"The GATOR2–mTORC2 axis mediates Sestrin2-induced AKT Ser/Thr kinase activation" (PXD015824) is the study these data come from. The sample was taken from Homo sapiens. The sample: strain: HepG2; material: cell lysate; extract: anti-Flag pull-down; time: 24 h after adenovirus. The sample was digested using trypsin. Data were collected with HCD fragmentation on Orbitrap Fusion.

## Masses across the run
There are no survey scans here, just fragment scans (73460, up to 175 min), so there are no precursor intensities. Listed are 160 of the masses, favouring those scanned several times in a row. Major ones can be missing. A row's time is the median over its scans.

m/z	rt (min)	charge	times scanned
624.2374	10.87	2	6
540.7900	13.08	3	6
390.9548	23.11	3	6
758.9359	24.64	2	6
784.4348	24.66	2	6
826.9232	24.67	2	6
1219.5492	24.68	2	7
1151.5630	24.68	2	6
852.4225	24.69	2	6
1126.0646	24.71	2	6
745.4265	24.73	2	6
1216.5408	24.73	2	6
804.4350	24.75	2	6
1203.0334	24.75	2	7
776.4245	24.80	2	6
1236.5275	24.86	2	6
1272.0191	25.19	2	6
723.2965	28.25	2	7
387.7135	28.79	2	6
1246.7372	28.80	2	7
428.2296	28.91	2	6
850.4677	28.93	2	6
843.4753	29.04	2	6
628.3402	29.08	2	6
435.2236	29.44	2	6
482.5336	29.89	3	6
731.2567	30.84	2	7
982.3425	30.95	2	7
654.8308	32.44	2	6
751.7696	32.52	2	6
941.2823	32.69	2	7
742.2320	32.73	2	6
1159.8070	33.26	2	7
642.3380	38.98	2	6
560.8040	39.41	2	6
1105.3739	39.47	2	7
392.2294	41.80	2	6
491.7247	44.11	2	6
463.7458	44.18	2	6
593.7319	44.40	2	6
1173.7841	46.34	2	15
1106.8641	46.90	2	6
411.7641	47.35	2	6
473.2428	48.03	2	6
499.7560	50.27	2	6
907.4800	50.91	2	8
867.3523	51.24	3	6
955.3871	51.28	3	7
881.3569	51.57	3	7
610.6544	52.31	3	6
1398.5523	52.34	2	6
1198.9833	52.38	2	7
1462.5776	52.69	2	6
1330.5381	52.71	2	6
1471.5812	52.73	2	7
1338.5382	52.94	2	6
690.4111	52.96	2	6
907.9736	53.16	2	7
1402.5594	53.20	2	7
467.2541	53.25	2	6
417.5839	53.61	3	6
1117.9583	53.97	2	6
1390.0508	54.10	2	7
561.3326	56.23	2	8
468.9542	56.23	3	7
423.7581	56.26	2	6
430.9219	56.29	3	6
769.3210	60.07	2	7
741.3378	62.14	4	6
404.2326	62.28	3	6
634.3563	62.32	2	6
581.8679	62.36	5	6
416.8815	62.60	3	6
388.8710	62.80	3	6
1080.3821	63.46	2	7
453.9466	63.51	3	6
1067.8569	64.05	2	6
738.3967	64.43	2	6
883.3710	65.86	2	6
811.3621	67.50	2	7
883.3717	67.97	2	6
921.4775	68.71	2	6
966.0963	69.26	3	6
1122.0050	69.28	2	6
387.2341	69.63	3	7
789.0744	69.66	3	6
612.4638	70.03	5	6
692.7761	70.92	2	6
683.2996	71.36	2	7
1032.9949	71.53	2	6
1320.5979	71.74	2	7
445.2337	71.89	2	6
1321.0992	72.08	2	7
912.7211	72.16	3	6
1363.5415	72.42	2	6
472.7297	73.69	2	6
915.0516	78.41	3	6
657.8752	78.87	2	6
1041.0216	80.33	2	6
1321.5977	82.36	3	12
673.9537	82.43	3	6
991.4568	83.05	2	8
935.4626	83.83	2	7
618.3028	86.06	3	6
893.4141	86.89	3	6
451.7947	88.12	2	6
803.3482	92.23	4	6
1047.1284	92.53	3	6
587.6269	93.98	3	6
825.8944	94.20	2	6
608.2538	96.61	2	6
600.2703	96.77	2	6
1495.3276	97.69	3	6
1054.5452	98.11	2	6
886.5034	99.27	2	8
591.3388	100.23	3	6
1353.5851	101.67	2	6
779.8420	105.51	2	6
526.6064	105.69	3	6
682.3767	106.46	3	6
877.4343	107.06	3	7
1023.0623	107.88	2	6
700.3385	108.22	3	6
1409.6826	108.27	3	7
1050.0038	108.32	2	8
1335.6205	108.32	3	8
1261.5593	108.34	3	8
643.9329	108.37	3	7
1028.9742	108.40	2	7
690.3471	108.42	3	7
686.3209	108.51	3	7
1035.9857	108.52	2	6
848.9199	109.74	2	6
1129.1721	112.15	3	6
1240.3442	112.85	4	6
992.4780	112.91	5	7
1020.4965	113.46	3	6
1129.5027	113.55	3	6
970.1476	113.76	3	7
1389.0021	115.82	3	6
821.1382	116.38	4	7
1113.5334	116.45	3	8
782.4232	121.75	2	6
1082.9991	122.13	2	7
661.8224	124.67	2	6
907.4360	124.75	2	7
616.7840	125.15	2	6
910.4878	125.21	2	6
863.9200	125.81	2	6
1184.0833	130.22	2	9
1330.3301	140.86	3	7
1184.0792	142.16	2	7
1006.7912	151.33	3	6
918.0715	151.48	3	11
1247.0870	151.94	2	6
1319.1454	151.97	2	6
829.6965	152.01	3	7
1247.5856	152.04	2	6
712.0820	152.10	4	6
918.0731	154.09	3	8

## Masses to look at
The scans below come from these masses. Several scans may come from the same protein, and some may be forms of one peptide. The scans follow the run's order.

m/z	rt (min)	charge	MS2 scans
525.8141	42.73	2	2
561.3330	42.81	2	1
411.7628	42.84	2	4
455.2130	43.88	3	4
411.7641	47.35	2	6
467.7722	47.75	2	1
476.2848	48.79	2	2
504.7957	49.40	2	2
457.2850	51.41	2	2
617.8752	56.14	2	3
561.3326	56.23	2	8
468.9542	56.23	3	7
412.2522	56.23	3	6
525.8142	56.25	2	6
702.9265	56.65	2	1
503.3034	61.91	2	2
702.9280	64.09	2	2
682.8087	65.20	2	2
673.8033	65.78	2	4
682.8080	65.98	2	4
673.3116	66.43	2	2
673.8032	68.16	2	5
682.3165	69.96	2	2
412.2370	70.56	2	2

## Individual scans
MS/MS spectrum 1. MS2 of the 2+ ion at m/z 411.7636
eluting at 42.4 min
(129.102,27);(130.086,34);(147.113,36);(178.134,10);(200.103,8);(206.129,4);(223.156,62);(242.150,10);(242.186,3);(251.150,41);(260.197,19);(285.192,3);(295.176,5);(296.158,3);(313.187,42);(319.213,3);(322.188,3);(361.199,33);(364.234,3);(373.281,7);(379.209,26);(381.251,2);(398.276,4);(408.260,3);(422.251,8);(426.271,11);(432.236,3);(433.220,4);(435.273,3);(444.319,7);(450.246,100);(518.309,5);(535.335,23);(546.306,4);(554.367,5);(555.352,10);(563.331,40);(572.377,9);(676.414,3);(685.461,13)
Best match: HIQALLK
How sure: 99%
From: Sestrin-2 (SESN2, P58004)
Fragment matches:
147.11  y1
260.20  y2
373.28  y3
444.32  y4
572.38  y5
685.46  y6
251.15  b2
379.21  b3
450.25  b4
563.33  b5
676.41  b6
129.10  y1-H2O
130.09  y1-NH3
242.19  y2-H2O
555.35  y5-NH3
361.20  b3-H2O
432.24  b4-H2O
433.22  b4-NH3
546.31  b5-NH3
223.16  a2
422.25  a4
535.34  a5
200.10  int QA
242.15  int IQ
313.19  int IQA
426.27  int IQAL

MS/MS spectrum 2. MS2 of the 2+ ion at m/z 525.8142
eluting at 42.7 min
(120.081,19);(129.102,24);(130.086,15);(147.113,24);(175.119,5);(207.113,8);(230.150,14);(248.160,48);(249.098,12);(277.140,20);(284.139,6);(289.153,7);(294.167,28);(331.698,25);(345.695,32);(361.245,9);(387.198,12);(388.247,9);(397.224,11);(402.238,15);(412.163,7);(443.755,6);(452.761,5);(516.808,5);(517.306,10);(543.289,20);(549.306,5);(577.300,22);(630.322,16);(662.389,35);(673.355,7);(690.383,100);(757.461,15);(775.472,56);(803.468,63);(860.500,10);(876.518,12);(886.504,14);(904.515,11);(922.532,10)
Best match: HRPWLITK
How sure: 98%
From: Sestrin-2 (SESN2, P58004) (or a close relative)
Fragment matches:
147.11  y1
248.16  y2
361.25  y3
757.46  y6
294.17  b2
577.30  b4
289.15  b4++
690.38  b5
345.70  b5++
803.47  b6
402.24  b6++
904.52  b7
452.76  b7++
129.10  y1-H2O
130.09  y1-NH3
230.15  y2-H2O
277.14  b2-NH3
673.36  b5-NH3
886.50  b7-H2O
443.76  b7-H2O++
549.31  a4
662.39  a5
775.47  a6
876.52  a7
516.81  precursor-H2O++
517.31  precursor-NH3++
284.14  int PW
397.22  int PWL

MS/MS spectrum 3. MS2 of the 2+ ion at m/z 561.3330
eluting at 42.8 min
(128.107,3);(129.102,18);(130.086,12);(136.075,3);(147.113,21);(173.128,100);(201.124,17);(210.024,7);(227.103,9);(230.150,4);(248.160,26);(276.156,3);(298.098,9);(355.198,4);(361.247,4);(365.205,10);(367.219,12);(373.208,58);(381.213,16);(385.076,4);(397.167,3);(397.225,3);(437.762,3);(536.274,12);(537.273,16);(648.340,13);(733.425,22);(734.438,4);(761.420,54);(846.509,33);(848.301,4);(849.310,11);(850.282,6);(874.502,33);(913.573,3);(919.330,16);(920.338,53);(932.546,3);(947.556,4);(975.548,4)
Relative to scan 2, this peptide measures about 71.04 Da heavier. Shared peaks include that scan's y1, y2 and y3. Moved by the same mass, divided by the ion's charge: that scan's b2 to 365.21 (b3 here), b4 to 648.34 (b5 here), b5 to 761.42 (b6 here), b5++ to 381.21 (b6++ here), b6 to 874.50 (b7 here).
Best match: AHRPWLITK
How sure: 99%
From: Sestrin-2 (SESN2, P58004) (or a close relative)
Fragment matches:
147.11  y1
248.16  y2
361.25  y3
913.57  y7
365.21  b3
648.34  b5
761.42  b6
381.21  b6++
874.50  b7
437.76  b7++
975.55  b8
129.10  y1-H2O
130.09  y1-NH3
230.15  y2-H2O
733.43  a6
846.51  a7
947.56  a8
397.23  int PWL

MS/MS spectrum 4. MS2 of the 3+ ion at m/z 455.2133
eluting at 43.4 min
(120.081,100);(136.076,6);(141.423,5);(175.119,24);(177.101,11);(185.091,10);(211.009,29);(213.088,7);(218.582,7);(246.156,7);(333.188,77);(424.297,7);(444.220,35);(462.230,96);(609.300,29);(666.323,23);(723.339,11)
Best match: DPLNNSGGFESAR
How sure: 99%
From: Sestrin-2 (SESN2, P58004)
Fragment matches:
175.12  y1
246.16  y2
333.19  y3
462.23  y4
609.30  y5
666.32  y6
723.34  y7
213.09  b2
444.22  y4-H2O
185.09  a2
120.08  imm F

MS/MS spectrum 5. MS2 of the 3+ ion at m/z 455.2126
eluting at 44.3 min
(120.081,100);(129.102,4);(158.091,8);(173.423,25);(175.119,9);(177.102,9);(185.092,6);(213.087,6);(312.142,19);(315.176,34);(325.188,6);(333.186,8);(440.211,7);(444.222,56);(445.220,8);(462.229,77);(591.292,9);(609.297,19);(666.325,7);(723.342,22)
The same precursor as scan 4. Recurring here: scan 4's b2, y1, y3, y4, y5, y6 and y7.
Best match: DPLNNSGGFESAR
How sure: 99%
From: Sestrin-2 (SESN2, P58004)
Fragment matches:
175.12  y1
333.19  y3
462.23  y4
609.30  y5
666.33  y6
723.34  y7
213.09  b2
440.21  b4
158.09  y1-NH3
315.18  y3-H2O
444.22  y4-H2O
591.29  y5-H2O
185.09  a2
325.19  int PLN
120.08  imm F

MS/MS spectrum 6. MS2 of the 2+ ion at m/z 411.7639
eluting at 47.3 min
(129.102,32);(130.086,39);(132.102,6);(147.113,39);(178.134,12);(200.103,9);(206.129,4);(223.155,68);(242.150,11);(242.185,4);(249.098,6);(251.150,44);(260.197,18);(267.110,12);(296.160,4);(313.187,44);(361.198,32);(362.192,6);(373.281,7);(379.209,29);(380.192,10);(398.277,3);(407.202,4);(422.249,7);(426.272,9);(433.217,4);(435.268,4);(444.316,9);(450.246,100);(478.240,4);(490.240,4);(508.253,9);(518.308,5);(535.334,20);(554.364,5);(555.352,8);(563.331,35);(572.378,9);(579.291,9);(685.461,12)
Same precursor as scan 1, but 5 min later. Shared peaks include scan 1's b4, b5, y1, y2, y3, y4, y5 and y6.
Best match: HIQALLK
How sure: 99%
From: Sestrin-2 (SESN2, P58004)
Fragment matches:
147.11  y1
260.20  y2
373.28  y3
444.32  y4
572.38  y5
685.46  y6
251.15  b2
379.21  b3
450.25  b4
563.33  b5
129.10  y1-H2O
130.09  y1-NH3
242.19  y2-H2O
555.35  y5-NH3
361.20  b3-H2O
433.22  b4-NH3
223.16  a2
422.25  a4
535.33  a5
200.10  int QA
242.15  int IQ
313.19  int IQA
426.27  int IQAL

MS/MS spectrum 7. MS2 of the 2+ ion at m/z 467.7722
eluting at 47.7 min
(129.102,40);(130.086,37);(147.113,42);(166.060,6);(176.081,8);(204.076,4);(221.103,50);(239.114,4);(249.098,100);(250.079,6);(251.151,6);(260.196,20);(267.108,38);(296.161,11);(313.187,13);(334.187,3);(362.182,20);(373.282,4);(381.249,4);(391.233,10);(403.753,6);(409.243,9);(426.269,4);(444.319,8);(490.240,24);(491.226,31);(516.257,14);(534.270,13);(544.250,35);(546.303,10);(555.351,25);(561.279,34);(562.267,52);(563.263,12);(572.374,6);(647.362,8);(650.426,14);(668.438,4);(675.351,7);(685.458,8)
Best match: no peptide assigned

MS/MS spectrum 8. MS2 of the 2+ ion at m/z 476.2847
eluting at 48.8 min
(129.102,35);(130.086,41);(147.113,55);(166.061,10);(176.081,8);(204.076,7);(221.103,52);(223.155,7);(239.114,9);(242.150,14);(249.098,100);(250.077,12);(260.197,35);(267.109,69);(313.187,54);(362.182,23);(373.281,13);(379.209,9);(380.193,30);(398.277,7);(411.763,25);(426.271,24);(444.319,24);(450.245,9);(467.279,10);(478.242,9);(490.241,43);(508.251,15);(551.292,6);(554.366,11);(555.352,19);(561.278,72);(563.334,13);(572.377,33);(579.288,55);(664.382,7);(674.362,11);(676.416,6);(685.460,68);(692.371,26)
Against scan 6, this peptide measures about 129.04 Da heavier. Recurring here: scan 6's y1, y2, y3, y4, y5 and y6. Moved by the same mass: that scan's b2 to 380.19 (b3 here), b3 to 508.25 (b4 here), b4 to 579.29 (b5 here), b5 to 692.37 (b6 here).
Best match: EHIQALLK
How sure: 99%
From: Sestrin-2 (SESN2, P58004)
Fragment matches:
147.11  y1
260.20  y2
373.28  y3
444.32  y4
572.38  y5
685.46  y6
411.76  y7++
267.11  b2
380.19  b3
508.25  b4
579.29  b5
692.37  b6
129.10  y1-H2O
130.09  y1-NH3
555.35  y5-NH3
249.10  b2-H2O
362.18  b3-H2O
490.24  b4-H2O
561.28  b5-H2O
674.36  b6-H2O
239.11  a2
551.29  a5
664.38  a6
467.28  precursor-H2O++
242.15  int IQ
313.19  int IQA
379.21  int HIQ
426.27  int IQAL
450.25  int HIQA

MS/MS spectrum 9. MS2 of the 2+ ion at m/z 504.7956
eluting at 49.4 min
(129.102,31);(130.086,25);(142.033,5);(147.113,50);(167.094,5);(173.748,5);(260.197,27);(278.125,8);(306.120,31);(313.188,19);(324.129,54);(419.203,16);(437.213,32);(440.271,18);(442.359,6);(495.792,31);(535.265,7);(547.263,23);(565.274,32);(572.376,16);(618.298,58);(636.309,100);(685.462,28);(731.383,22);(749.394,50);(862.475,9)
Best match: EH(cam)IQALLK
How sure: 45%
Other candidates: (cam)-EHIQALLK, 30%
Positional isomers that this scan does not fully resolve.
From: Sestrin-2 (SESN2, P58004), if the peptide is right
Fragment matches for the first candidate:
147.11  y1
260.20  y2
572.38  y5
685.46  y6
440.27  y7++
324.13  b2
437.21  b3
565.27  b4
636.31  b5
749.39  b6
862.48  b7
129.10  y1-H2O
130.09  y1-NH3
306.12  b2-H2O
419.20  b3-H2O
547.26  b4-H2O
618.30  b5-H2O
731.38  b6-H2O
495.79  precursor-H2O++
313.19  int IQA

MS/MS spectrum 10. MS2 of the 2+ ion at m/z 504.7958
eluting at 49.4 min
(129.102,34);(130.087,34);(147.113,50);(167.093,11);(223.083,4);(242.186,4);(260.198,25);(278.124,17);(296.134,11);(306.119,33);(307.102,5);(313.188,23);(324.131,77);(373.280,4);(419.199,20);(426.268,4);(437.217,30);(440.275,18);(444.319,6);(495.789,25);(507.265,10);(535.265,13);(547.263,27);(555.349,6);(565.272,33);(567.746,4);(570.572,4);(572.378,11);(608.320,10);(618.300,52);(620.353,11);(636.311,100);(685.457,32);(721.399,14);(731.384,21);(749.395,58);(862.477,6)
Relative to scan 8, the neutral mass is about 57.02 Da heavier. The peaks in common include scan 8's y1, y2, y3, y4, y5 and y6. Moved by the same mass: scan 8's b2 to 324.13, b3 to 437.22, b4 to 565.27, b5 to 636.31, b6 to 749.40.
Best match: EH(cam)IQALLK
How sure: 55%
Other candidates: (cam)-EHIQALLK, 20%
Positional isomers that this scan does not fully resolve.
From: Sestrin-2 (SESN2, P58004), if the peptide is right
Fragment matches for the first candidate:
147.11  y1
260.20  y2
373.28  y3
444.32  y4
572.38  y5
685.46  y6
440.28  y7++
324.13  b2
437.22  b3
565.27  b4
636.31  b5
749.40  b6
862.48  b7
129.10  y1-H2O
130.09  y1-NH3
242.19  y2-H2O
555.35  y5-NH3
306.12  b2-H2O
419.20  b3-H2O
547.26  b4-H2O
618.30  b5-H2O
731.38  b6-H2O
296.13  a2
608.32  a5
721.40  a6
495.79  precursor-H2O++
313.19  int IQA
426.27  int IQAL
507.27  int H(cam)IQA

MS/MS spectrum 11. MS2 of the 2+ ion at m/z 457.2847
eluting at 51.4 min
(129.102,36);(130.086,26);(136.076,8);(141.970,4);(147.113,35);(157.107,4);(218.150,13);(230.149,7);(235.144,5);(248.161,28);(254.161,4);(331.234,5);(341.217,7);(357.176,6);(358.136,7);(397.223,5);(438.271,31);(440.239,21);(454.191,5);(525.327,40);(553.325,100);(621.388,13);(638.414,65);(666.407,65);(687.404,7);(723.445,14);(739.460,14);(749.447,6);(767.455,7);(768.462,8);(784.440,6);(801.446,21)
Relative to scan 2, this peptide measures about 137.06 Da lighter. The peaks in common include scan 2's y1 and y2. Shifted by that mass: that scan's b4 to 440.24 (b3 here), b5 to 553.33 (b4 here), b6 to 666.41 (b5 here), b7 to 767.46 (b6 here).
Best match: RPWLITK
How sure: 99%
From: Sestrin-2 (SESN2, P58004) (or a close relative)
Fragment matches:
147.11  y1
248.16  y2
254.16  b2
440.24  b3
553.33  b4
666.41  b5
767.46  b6
129.10  y1-H2O
130.09  y1-NH3
230.15  y2-H2O
749.45  b6-H2O
525.33  a4
638.41  a5
739.46  a6
397.22  int PWL

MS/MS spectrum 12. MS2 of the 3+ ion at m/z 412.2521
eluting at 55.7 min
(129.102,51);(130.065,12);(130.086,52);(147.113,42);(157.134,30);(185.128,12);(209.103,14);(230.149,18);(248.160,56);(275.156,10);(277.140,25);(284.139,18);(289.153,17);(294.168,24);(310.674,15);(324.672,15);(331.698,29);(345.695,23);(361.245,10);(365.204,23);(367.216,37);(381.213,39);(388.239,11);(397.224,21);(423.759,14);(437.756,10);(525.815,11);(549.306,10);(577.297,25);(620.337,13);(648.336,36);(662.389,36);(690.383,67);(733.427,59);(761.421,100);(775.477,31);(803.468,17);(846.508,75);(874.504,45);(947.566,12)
Against scan 3, this peptide measures about 113.08 Da heavier. Recurring here: scan 3's y1, y2 and y3. Shifted by that mass, divided by the ion's charge: that scan's b5 to 761.42 (b6 here), b6 to 874.50 (b7 here), b6++ to 437.76 (b7++ here).
Best match: LAHRPWLITK
How sure: 99%
From: Sestrin-2 (SESN2, P58004) (or a close relative)
Fragment matches:
147.11  y1
248.16  y2
361.25  y3
525.82  y8++
185.13  b2
761.42  b6
381.21  b6++
874.50  b7
437.76  b7++
129.10  y1-H2O
130.09  y1-NH3
230.15  y2-H2O
157.13  a2
733.43  a6
846.51  a7
365.20  int AHR
397.22  int PWL
577.30  int HRPW

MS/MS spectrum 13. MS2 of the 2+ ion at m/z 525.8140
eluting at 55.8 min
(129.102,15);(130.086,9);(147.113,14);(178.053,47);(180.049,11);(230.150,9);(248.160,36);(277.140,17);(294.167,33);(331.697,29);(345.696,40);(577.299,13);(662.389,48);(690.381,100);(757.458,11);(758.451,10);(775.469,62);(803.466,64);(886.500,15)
Same precursor as scan 2, but 13 min later. Recurring here: that scan's b2, b4, b5, b5++, b6, y1, y2 and y6.
Best match: HRPWLITK
How sure: 99%
From: Sestrin-2 (SESN2, P58004) (or a close relative)
Fragment matches:
147.11  y1
248.16  y2
757.46  y6
294.17  b2
577.30  b4
690.38  b5
345.70  b5++
803.47  b6
129.10  y1-H2O
130.09  y1-NH3
230.15  y2-H2O
277.14  b2-NH3
886.50  b7-H2O
662.39  a5
775.47  a6

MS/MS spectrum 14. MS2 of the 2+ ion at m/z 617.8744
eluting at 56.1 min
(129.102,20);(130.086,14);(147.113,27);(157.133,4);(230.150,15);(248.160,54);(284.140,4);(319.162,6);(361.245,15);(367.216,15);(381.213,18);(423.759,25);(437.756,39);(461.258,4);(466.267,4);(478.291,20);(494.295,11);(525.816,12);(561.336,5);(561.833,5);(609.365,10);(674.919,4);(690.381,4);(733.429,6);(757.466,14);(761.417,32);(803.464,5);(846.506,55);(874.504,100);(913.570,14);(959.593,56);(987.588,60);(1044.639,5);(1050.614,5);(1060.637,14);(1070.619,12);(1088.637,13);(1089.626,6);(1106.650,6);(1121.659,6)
The same neutral mass as scan 12, at another charge and at about the same time. Shared peaks include scan 12's b6, b6++, b7, b7++, y1, y2, y3 and y8++.
Best match: LAHRPWLITK
How sure: 99%
From: Sestrin-2 (SESN2, P58004) (or a close relative)
Fragment matches:
147.11  y1
248.16  y2
361.25  y3
757.47  y6
913.57  y7
1050.61  y8
525.82  y8++
1121.66  y9
561.34  y9++
478.29  b4
761.42  b6
381.21  b6++
874.50  b7
437.76  b7++
987.59  b8
494.30  b8++
1088.64  b9
129.10  y1-H2O
130.09  y1-NH3
230.15  y2-H2O
461.26  b4-NH3
1070.62  b9-H2O
157.13  a2
733.43  a6
846.51  a7
959.59  a8
1060.64  a9
609.37  precursor-NH3++
284.14  int PW
561.83  y9++ isotope

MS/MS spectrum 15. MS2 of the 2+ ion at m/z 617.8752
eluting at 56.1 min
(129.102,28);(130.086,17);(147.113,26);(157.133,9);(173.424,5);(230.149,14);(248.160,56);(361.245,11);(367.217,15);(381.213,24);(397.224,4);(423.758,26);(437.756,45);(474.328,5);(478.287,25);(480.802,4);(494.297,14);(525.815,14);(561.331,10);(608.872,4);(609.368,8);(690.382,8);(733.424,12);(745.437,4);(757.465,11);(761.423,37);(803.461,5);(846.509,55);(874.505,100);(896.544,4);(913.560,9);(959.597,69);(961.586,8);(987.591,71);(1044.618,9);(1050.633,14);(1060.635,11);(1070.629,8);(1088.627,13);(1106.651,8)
Same neutral mass as scan 12, in a different charge state and at about the same time. The peaks in common include that scan's b6, b6++, b7, b7++, y1, y2, y3 and y8++.
Best match: LAHRPWLITK
How sure: 99%
From: Sestrin-2 (SESN2, P58004) (or a close relative)
Fragment matches:
147.11  y1
248.16  y2
361.25  y3
474.33  y4
757.47  y6
913.56  y7
1050.63  y8
525.82  y8++
561.33  y9++
478.29  b4
761.42  b6
381.21  b6++
874.51  b7
437.76  b7++
987.59  b8
494.30  b8++
1088.63  b9
129.10  y1-H2O
130.09  y1-NH3
230.15  y2-H2O
896.54  y7-NH3
1070.63  b9-H2O
157.13  a2
733.42  a6
846.51  a7
959.60  a8
1060.64  a9
608.87  precursor-H2O++
609.37  precursor-NH3++
397.22  int PWL

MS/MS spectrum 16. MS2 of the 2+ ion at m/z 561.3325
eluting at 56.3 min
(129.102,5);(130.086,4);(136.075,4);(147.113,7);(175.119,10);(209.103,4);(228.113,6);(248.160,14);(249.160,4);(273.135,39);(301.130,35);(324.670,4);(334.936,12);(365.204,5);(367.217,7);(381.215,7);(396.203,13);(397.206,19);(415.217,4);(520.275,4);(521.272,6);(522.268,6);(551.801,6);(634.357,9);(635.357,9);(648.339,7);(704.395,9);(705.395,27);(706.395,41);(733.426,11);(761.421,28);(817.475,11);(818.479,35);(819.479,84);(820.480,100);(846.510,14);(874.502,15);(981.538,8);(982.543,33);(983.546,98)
The same precursor as scan 3, but 13 min later. Recurring here: that scan's b3, b5, b6, b6++, b7, y1 and y2.
Best match: AHRPWLITK
How sure: 90%
From: Sestrin-2 (SESN2, P58004) (or a close relative)
Fragment matches:
147.11  y1
248.16  y2
209.10  b2
365.20  b3
648.34  b5
324.67  b5++
761.42  b6
381.22  b6++
874.50  b7
129.10  y1-H2O
130.09  y1-NH3
733.43  a6
846.51  a7

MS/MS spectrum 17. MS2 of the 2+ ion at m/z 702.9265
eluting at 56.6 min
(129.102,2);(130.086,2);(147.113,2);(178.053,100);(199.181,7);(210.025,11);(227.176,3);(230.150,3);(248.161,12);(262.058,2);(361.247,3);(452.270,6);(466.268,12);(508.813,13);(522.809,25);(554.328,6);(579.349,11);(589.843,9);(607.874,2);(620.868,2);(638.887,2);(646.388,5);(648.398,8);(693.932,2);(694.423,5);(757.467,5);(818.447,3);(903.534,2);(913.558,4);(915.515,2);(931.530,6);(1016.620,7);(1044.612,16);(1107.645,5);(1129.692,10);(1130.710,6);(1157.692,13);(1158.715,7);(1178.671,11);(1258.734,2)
Compared with scan 15, the neutral mass is about 170.10 Da heavier. Shared peaks include that scan's y1, y2, y3, y6 and y7. Shifted by that mass, divided by the ion's charge: scan 15's b4 to 648.40 (b5 here), b6 to 931.53 (b7 here), b6++ to 466.27 (b7++ here), b7 to 1044.61 (b8 here), b7++ to 522.81 (b8++ here).
Best match: LLAH(cam)RPWLITK
How sure: 90%
From: Sestrin-2 (SESN2, P58004) (or a close relative)
Fragment matches:
147.11  y1
248.16  y2
361.25  y3
757.47  y6
913.56  y7
1107.65  y8
554.33  y8++
1178.67  y9
589.84  y9++
646.39  y10++
227.18  b2
648.40  b5
931.53  b7
466.27  b7++
1044.61  b8
522.81  b8++
1157.69  b9
579.35  b9++
1258.73  b10
129.10  y1-H2O
130.09  y1-NH3
230.15  y2-H2O
620.87  b10-H2O++
199.18  a2
903.53  a7
1016.62  a8
693.93  precursor-H2O++
694.42  precursor-NH3++

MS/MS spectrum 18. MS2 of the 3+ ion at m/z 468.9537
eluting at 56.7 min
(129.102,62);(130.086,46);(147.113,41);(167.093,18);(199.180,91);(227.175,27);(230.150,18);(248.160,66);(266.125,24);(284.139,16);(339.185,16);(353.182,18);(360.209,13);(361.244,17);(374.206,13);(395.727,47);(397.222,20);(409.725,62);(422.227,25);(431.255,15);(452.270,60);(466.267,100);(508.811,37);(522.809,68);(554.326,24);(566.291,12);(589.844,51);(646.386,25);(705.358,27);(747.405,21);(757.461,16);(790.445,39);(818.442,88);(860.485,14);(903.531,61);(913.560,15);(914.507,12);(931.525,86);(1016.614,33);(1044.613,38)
Same neutral mass as scan 17, in a different charge state and at about the same time. Recurring here: scan 17's y1, y2, y3, y6, y7, y8++, y9++ and y10++.
Best match: LLAH(cam)RPWLITK
How sure: 90%
From: Sestrin-2 (SESN2, P58004) (or a close relative)
Fragment matches:
147.11  y1
248.16  y2
361.24  y3
757.46  y6
913.56  y7
554.33  y8++
589.84  y9++
646.39  y10++
227.18  b2
931.53  b7
466.27  b7++
1044.61  b8
522.81  b8++
129.10  y1-H2O
130.09  y1-NH3
230.15  y2-H2O
914.51  b7-NH3
199.18  a2
903.53  a7
1016.61  a8
266.13  int AH(cam)
284.14  int PW
397.22  int PWL
422.23  int AH(cam)R

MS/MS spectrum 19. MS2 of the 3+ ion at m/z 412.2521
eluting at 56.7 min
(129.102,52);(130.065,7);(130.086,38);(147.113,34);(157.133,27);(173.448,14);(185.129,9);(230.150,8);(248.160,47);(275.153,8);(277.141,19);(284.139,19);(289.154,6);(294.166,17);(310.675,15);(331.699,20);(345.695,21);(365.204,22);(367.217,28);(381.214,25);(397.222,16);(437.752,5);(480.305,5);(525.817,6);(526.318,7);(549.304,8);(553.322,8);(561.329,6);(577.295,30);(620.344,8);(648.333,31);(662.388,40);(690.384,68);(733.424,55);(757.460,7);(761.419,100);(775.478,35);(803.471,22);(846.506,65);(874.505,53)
The same precursor as scan 12. Shared peaks include that scan's b2, b6, b6++, b7, b7++, y1, y2 and y8++.
Best match: LAHRPWLITK
How sure: 99%
From: Sestrin-2 (SESN2, P58004) (or a close relative)
Fragment matches:
147.11  y1
248.16  y2
757.46  y6
525.82  y8++
561.33  y9++
185.13  b2
761.42  b6
381.21  b6++
874.51  b7
437.75  b7++
129.10  y1-H2O
130.09  y1-NH3
230.15  y2-H2O
157.13  a2
733.42  a6
846.51  a7
365.20  int AHR
397.22  int PWL
553.32  int RPWL
577.30  int HRPW
526.32  y8++ isotope

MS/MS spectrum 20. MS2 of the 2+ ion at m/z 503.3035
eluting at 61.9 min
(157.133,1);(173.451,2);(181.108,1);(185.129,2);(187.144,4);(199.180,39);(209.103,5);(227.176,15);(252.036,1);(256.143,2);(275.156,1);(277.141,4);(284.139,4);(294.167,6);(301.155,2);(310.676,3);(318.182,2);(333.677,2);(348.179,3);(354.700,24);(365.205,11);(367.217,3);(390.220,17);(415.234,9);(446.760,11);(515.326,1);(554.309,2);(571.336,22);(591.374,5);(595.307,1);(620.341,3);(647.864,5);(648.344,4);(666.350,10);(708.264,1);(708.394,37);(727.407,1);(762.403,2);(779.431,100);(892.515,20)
Relative to scan 17, this peptide measures about 399.25 Da lighter. Recurring here: that scan's b2. Moved by the same mass, divided by the ion's charge: scan 17's y8 to 708.39 (y5 here), y8++ to 354.70 (y5++ here), y9 to 779.43 (y6 here), y9++ to 390.22 (y6++ here), y10++ to 446.76 (y7++ here).
Best match: LLAHRPWL
How sure: 99%
From: Sestrin-2 (SESN2, P58004) (or a close relative)
Fragment matches:
318.18  y2
415.23  y3
571.34  y4
708.39  y5
354.70  y5++
779.43  y6
390.22  y6++
892.52  y7
446.76  y7++
227.18  b2
591.37  b5
554.31  y4-NH3
762.40  y6-NH3
199.18  a2
157.13  int LA-CO
181.11  int AH-CO
185.13  int LA
209.10  int AH
256.14  int PW-CO
284.14  int PW
294.17  int HR
365.21  int AHR

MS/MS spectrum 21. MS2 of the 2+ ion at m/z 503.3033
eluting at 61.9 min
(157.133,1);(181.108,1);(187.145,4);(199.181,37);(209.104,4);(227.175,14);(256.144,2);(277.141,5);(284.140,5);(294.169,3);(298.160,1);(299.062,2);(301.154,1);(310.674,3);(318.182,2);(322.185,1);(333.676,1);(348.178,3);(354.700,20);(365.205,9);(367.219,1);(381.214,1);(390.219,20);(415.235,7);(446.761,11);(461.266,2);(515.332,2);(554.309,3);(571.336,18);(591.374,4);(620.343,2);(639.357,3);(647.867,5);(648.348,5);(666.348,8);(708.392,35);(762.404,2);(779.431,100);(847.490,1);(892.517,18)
The same precursor as scan 20 and at about the same time. Shared peaks include scan 20's y3, y4, y5, y5++, y6, y6++, y7 and y7++.
Best match: LLAHRPWL
How sure: 99%
From: Sestrin-2 (SESN2, P58004) (or a close relative)
Fragment matches:
318.18  y2
415.24  y3
571.34  y4
708.39  y5
354.70  y5++
779.43  y6
390.22  y6++
892.52  y7
446.76  y7++
227.18  b2
591.37  b5
554.31  y4-NH3
762.40  y6-NH3
199.18  a2
181.11  int AH-CO
209.10  int AH
256.14  int PW-CO
284.14  int PW
294.17  int HR
322.19  int LAH
365.21  int AHR

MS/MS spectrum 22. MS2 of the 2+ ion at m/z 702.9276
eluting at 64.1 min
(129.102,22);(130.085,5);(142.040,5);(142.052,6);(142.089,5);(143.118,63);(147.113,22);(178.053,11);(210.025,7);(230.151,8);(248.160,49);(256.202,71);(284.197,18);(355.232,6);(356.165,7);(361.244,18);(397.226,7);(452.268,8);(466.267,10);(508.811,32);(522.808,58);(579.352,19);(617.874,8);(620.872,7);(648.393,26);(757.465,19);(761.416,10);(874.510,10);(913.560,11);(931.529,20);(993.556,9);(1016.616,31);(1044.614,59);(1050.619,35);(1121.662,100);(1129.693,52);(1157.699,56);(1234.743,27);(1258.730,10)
The same neutral mass as scan 18, at another charge, but 7 min later. A modification may sit on another residue here, which would move the fragments between the two sites. Shared peaks include that scan's b7++, b8, b8++, y1, y2, y3, y6 and y7.
Best match: (cam)-LLAHRPWLITK
How sure: 90%
From: Sestrin-2 (SESN2, P58004) (or a close relative)
Fragment matches:
147.11  y1
248.16  y2
361.24  y3
757.47  y6
913.56  y7
1050.62  y8
1121.66  y9
1234.74  y10
617.87  y10++
284.20  b2
355.23  b3
648.39  b5
931.53  b7
466.27  b7++
1044.61  b8
522.81  b8++
1157.70  b9
579.35  b9++
1258.73  b10
129.10  y1-H2O
130.09  y1-NH3
230.15  y2-H2O
620.87  b10-H2O++
143.12  a1
256.20  a2
1016.62  a8
1129.69  a9
397.23  int PWL

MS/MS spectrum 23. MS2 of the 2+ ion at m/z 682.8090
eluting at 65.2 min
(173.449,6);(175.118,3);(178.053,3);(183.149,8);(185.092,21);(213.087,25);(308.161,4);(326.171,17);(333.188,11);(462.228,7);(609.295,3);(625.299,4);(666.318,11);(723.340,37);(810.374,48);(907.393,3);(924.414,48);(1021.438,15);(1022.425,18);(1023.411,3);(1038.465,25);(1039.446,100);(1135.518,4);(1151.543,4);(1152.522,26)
Compared with scan 4, the neutral mass is about 0.99 Da heavier. Shared peaks include that scan's b2, y1, y3, y4, y5, y6 and y7.
Best match: DPLN(deam)NSGGFESAR
How sure: 98%
From: Sestrin-2 (SESN2, P58004)
Fragment matches:
175.12  y1
333.19  y3
462.23  y4
609.30  y5
666.32  y6
723.34  y7
810.37  y8
924.41  y9
1039.45  y10
1152.52  y11
625.30  y12++
213.09  b2
326.17  b3
907.39  y9-NH3
1021.44  y10-H2O
1022.43  y10-NH3
308.16  b3-H2O
185.09  a2

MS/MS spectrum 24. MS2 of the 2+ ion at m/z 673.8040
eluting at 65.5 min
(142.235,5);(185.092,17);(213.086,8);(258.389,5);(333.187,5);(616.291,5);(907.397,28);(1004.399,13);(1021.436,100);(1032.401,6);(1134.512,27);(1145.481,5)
Best match: DPLNN(-nh3)SGGFESAR
How sure: 35%
From: Sestrin-2 (SESN2, P58004), if the peptide is right
Fragment matches:
333.19  y3
907.40  y9
1021.44  y10
1134.51  y11
616.29  y12++
213.09  b2
1004.40  y10-NH3
185.09  a2

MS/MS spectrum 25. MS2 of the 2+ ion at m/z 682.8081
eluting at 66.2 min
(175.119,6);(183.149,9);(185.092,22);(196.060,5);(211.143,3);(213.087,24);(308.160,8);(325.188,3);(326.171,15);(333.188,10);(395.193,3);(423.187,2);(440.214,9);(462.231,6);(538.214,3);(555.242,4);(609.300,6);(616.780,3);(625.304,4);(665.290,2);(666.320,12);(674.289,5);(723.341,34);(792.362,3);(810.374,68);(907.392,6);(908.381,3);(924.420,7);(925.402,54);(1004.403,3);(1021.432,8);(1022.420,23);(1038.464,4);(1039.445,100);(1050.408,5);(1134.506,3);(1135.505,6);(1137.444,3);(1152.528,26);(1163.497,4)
Same precursor as scan 23. A modification may sit on another residue here, which would move the fragments between the two sites. The peaks in common include that scan's y3, y4, y5, y6, y7, y8, y10 and y11.
Best match: DPLNN(deam)SGGFESAR
How sure: 99%
From: Sestrin-2 (SESN2, P58004)
Fragment matches:
175.12  y1
333.19  y3
462.23  y4
609.30  y5
666.32  y6
723.34  y7
810.37  y8
925.40  y9
1039.45  y10
1152.53  y11
213.09  b2
326.17  b3
440.21  b4
555.24  b5
792.36  y8-H2O
907.39  y9-H2O
908.38  y9-NH3
1021.43  y10-H2O
1022.42  y10-NH3
1135.51  y11-NH3
616.78  y12-NH3++
308.16  b3-H2O
423.19  b4-NH3
538.21  b5-NH3
185.09  a2
674.29  precursor-NH3++
183.15  int PL-CO
211.14  int PL
325.19  int PLN

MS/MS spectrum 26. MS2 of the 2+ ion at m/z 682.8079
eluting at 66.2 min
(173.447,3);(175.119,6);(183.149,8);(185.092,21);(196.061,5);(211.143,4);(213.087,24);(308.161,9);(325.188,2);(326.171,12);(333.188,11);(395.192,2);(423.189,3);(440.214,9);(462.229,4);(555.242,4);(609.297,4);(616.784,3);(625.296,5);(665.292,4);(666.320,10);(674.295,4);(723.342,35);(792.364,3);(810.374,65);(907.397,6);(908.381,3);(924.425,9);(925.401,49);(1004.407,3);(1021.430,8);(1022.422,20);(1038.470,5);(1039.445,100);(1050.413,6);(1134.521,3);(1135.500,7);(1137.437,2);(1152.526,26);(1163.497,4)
The same precursor as scan 25 and at about the same time. Recurring here: that scan's y4, y5, y6, y7, y8, y9, y10 and y11.
Best match: DPLNN(deam)SGGFESAR
How sure: 99%
From: Sestrin-2 (SESN2, P58004)
Fragment matches:
175.12  y1
333.19  y3
462.23  y4
609.30  y5
666.32  y6
723.34  y7
810.37  y8
925.40  y9
1039.45  y10
1152.53  y11
625.30  y12++
213.09  b2
326.17  b3
440.21  b4
555.24  b5
792.36  y8-H2O
907.40  y9-H2O
908.38  y9-NH3
1021.43  y10-H2O
1022.42  y10-NH3
1134.52  y11-H2O
1135.50  y11-NH3
616.78  y12-NH3++
308.16  b3-H2O
423.19  b4-NH3
185.09  a2
674.30  precursor-NH3++
183.15  int PL-CO
211.14  int PL
325.19  int PLN

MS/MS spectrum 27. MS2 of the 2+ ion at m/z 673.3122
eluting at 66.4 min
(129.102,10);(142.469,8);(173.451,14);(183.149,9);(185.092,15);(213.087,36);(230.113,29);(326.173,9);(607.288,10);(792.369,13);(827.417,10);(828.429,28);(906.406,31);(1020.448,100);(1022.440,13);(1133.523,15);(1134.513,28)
Best match: DPLNNS(-h2o)GGFESAR
How sure: 15%
Other candidates: DPLNNSGGFES(-h2o)AR, 15%; DPLNNSGGFE(-h2o)SAR, 10%
Positional isomers that this scan does not fully resolve.
From: Sestrin-2 (SESN2, P58004), if the peptide is right
Fragment matches for the first candidate:
792.37  y8
906.41  y9
1020.45  y10
1133.52  y11
213.09  b2
326.17  b3
607.29  y12-NH3++
185.09  a2

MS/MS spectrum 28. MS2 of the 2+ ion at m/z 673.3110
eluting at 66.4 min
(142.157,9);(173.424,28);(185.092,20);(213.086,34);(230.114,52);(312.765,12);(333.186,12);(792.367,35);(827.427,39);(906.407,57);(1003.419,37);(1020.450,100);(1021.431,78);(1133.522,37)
Best match: DPLNNS(-h2o)GGFESAR
How sure: 20%
Other candidates: DPLNNSGGFE(-h2o)SAR, 15%
Positional isomers that this scan does not fully resolve.
From: Sestrin-2 (SESN2, P58004), if the peptide is right
Fragment matches for the first candidate:
333.19  y3
792.37  y8
906.41  y9
1020.45  y10
1133.52  y11
213.09  b2
1003.42  y10-NH3
185.09  a2

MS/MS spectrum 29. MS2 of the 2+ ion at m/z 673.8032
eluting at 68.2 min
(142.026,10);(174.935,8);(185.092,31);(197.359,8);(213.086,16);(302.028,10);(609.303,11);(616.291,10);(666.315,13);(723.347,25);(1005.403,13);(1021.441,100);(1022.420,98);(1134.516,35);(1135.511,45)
Best match: DPLN(-nh3)NSGGFESAR
How sure: 40%
Other candidates: DPLNN(-nh3)SGGFESAR, 35%
Positional isomers that this scan does not fully resolve.
From: Sestrin-2 (SESN2, P58004), if the peptide is right
Fragment matches for the first candidate:
609.30  y5
666.32  y6
723.35  y7
1021.44  y10
1134.52  y11
616.29  y12++
213.09  b2
185.09  a2
1135.51  y11 isotope

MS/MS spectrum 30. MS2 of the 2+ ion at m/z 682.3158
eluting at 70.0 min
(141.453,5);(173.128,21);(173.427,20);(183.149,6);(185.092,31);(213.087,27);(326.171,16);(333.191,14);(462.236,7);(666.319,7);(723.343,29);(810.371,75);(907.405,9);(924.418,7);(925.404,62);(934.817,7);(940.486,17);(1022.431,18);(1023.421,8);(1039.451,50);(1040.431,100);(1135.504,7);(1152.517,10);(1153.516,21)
Same neutral mass as scan 4, at another charge, but 27 min later. Shared peaks include scan 4's b2, y3, y4, y6 and y7.
Best match: DPLNNSGGFESAR
How sure: 99%
From: Sestrin-2 (SESN2, P58004)
Fragment matches:
333.19  y3
462.24  y4
666.32  y6
723.34  y7
810.37  y8
924.42  y9
213.09  b2
326.17  b3
907.41  y9-NH3
185.09  a2

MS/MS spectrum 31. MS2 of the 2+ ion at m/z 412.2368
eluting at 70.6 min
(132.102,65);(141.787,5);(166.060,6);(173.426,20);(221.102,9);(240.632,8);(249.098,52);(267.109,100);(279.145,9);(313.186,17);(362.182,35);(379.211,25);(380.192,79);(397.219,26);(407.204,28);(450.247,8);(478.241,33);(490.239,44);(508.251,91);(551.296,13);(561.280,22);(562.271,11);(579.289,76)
Relative to scan 8, the neutral mass is about 128.10 Da lighter. Recurring here: scan 8's b2, b3, b4 and b5. Shifted by that mass: scan 8's y2 to 132.10 (y1 here).
Best match: EHIQALL
How sure: 95%
From: Sestrin-2 (SESN2, P58004) (or a close relative)
Fragment matches:
132.10  y1
267.11  b2
380.19  b3
508.25  b4
579.29  b5
249.10  b2-H2O
362.18  b3-H2O
490.24  b4-H2O
561.28  b5-H2O
551.30  a5
313.19  int IQA
379.21  int HIQ
450.25  int HIQA

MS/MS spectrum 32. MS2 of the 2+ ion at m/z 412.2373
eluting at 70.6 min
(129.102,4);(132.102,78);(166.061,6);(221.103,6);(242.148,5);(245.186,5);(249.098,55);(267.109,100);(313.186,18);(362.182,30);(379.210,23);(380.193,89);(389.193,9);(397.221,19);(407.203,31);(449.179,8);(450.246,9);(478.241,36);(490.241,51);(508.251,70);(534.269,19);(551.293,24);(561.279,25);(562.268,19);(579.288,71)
The same precursor as scan 31 and at about the same time. The peaks in common include scan 31's b2, b3, b4, b5 and y1.
Best match: EHIQALL
How sure: 95%
From: Sestrin-2 (SESN2, P58004) (or a close relative)
Fragment matches:
132.10  y1
245.19  y2
267.11  b2
380.19  b3
508.25  b4
579.29  b5
249.10  b2-H2O
362.18  b3-H2O
490.24  b4-H2O
561.28  b5-H2O
562.27  b5-NH3
551.29  a5
242.15  int IQ
313.19  int IQA
379.21  int HIQ
450.25  int HIQA

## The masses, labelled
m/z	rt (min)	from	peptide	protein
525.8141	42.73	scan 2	HRPWLITK	SESN2 (or a close relative)
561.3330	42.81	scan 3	AHRPWLITK	SESN2 (or a close relative)
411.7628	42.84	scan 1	HIQALLK	SESN2
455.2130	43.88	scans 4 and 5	DPLNNSGGFESAR	SESN2
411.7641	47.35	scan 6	HIQALLK	SESN2
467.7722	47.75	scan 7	unknown	-
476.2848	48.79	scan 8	EHIQALLK	SESN2
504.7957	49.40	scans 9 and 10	EH(cam)IQALLK (uncertain)	SESN2, if the peptide is right
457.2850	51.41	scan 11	RPWLITK	SESN2 (or a close relative)
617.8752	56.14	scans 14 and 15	LAHRPWLITK	SESN2 (or a close relative)
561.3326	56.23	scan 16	AHRPWLITK	SESN2 (or a close relative)
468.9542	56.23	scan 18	LLAH(cam)RPWLITK	SESN2 (or a close relative)
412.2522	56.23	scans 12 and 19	LAHRPWLITK	SESN2 (or a close relative)
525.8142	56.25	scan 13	HRPWLITK	SESN2 (or a close relative)
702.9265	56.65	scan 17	LLAH(cam)RPWLITK	SESN2 (or a close relative)
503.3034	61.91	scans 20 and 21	LLAHRPWL	SESN2 (or a close relative)
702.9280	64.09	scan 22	(cam)-LLAHRPWLITK	SESN2 (or a close relative)
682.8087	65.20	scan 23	DPLN(deam)NSGGFESAR	SESN2
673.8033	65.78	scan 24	DPLNN(-nh3)SGGFESAR (only a guess)	SESN2, if the peptide is right
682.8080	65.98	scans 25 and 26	DPLNN(deam)SGGFESAR	SESN2
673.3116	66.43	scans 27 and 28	DPLNNS(-h2o)GGFESAR (only a guess)	SESN2, if the peptide is right
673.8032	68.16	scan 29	DPLN(-nh3)NSGGFESAR (only a guess)	SESN2, if the peptide is right
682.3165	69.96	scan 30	DPLNNSGGFESAR	SESN2
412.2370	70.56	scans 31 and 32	EHIQALL	SESN2 (or a close relative)

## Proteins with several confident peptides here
- Scans 1, 2, 3, 4, 5, 6, 8, 11, 12, 13, 14, 15, 16, 17, 18, 19, 20, 21, 22, 23, 25, 26, 30, 31 and 32: 10 peptides of Sestrin-2 (SESN2, P58004). These scans cover residues 165-183 and 244-256 of its 480 residues. 7 of the peptides could also come from a close relative. Scans 9, 10, 24, 27, 28 and 29 may belong here too.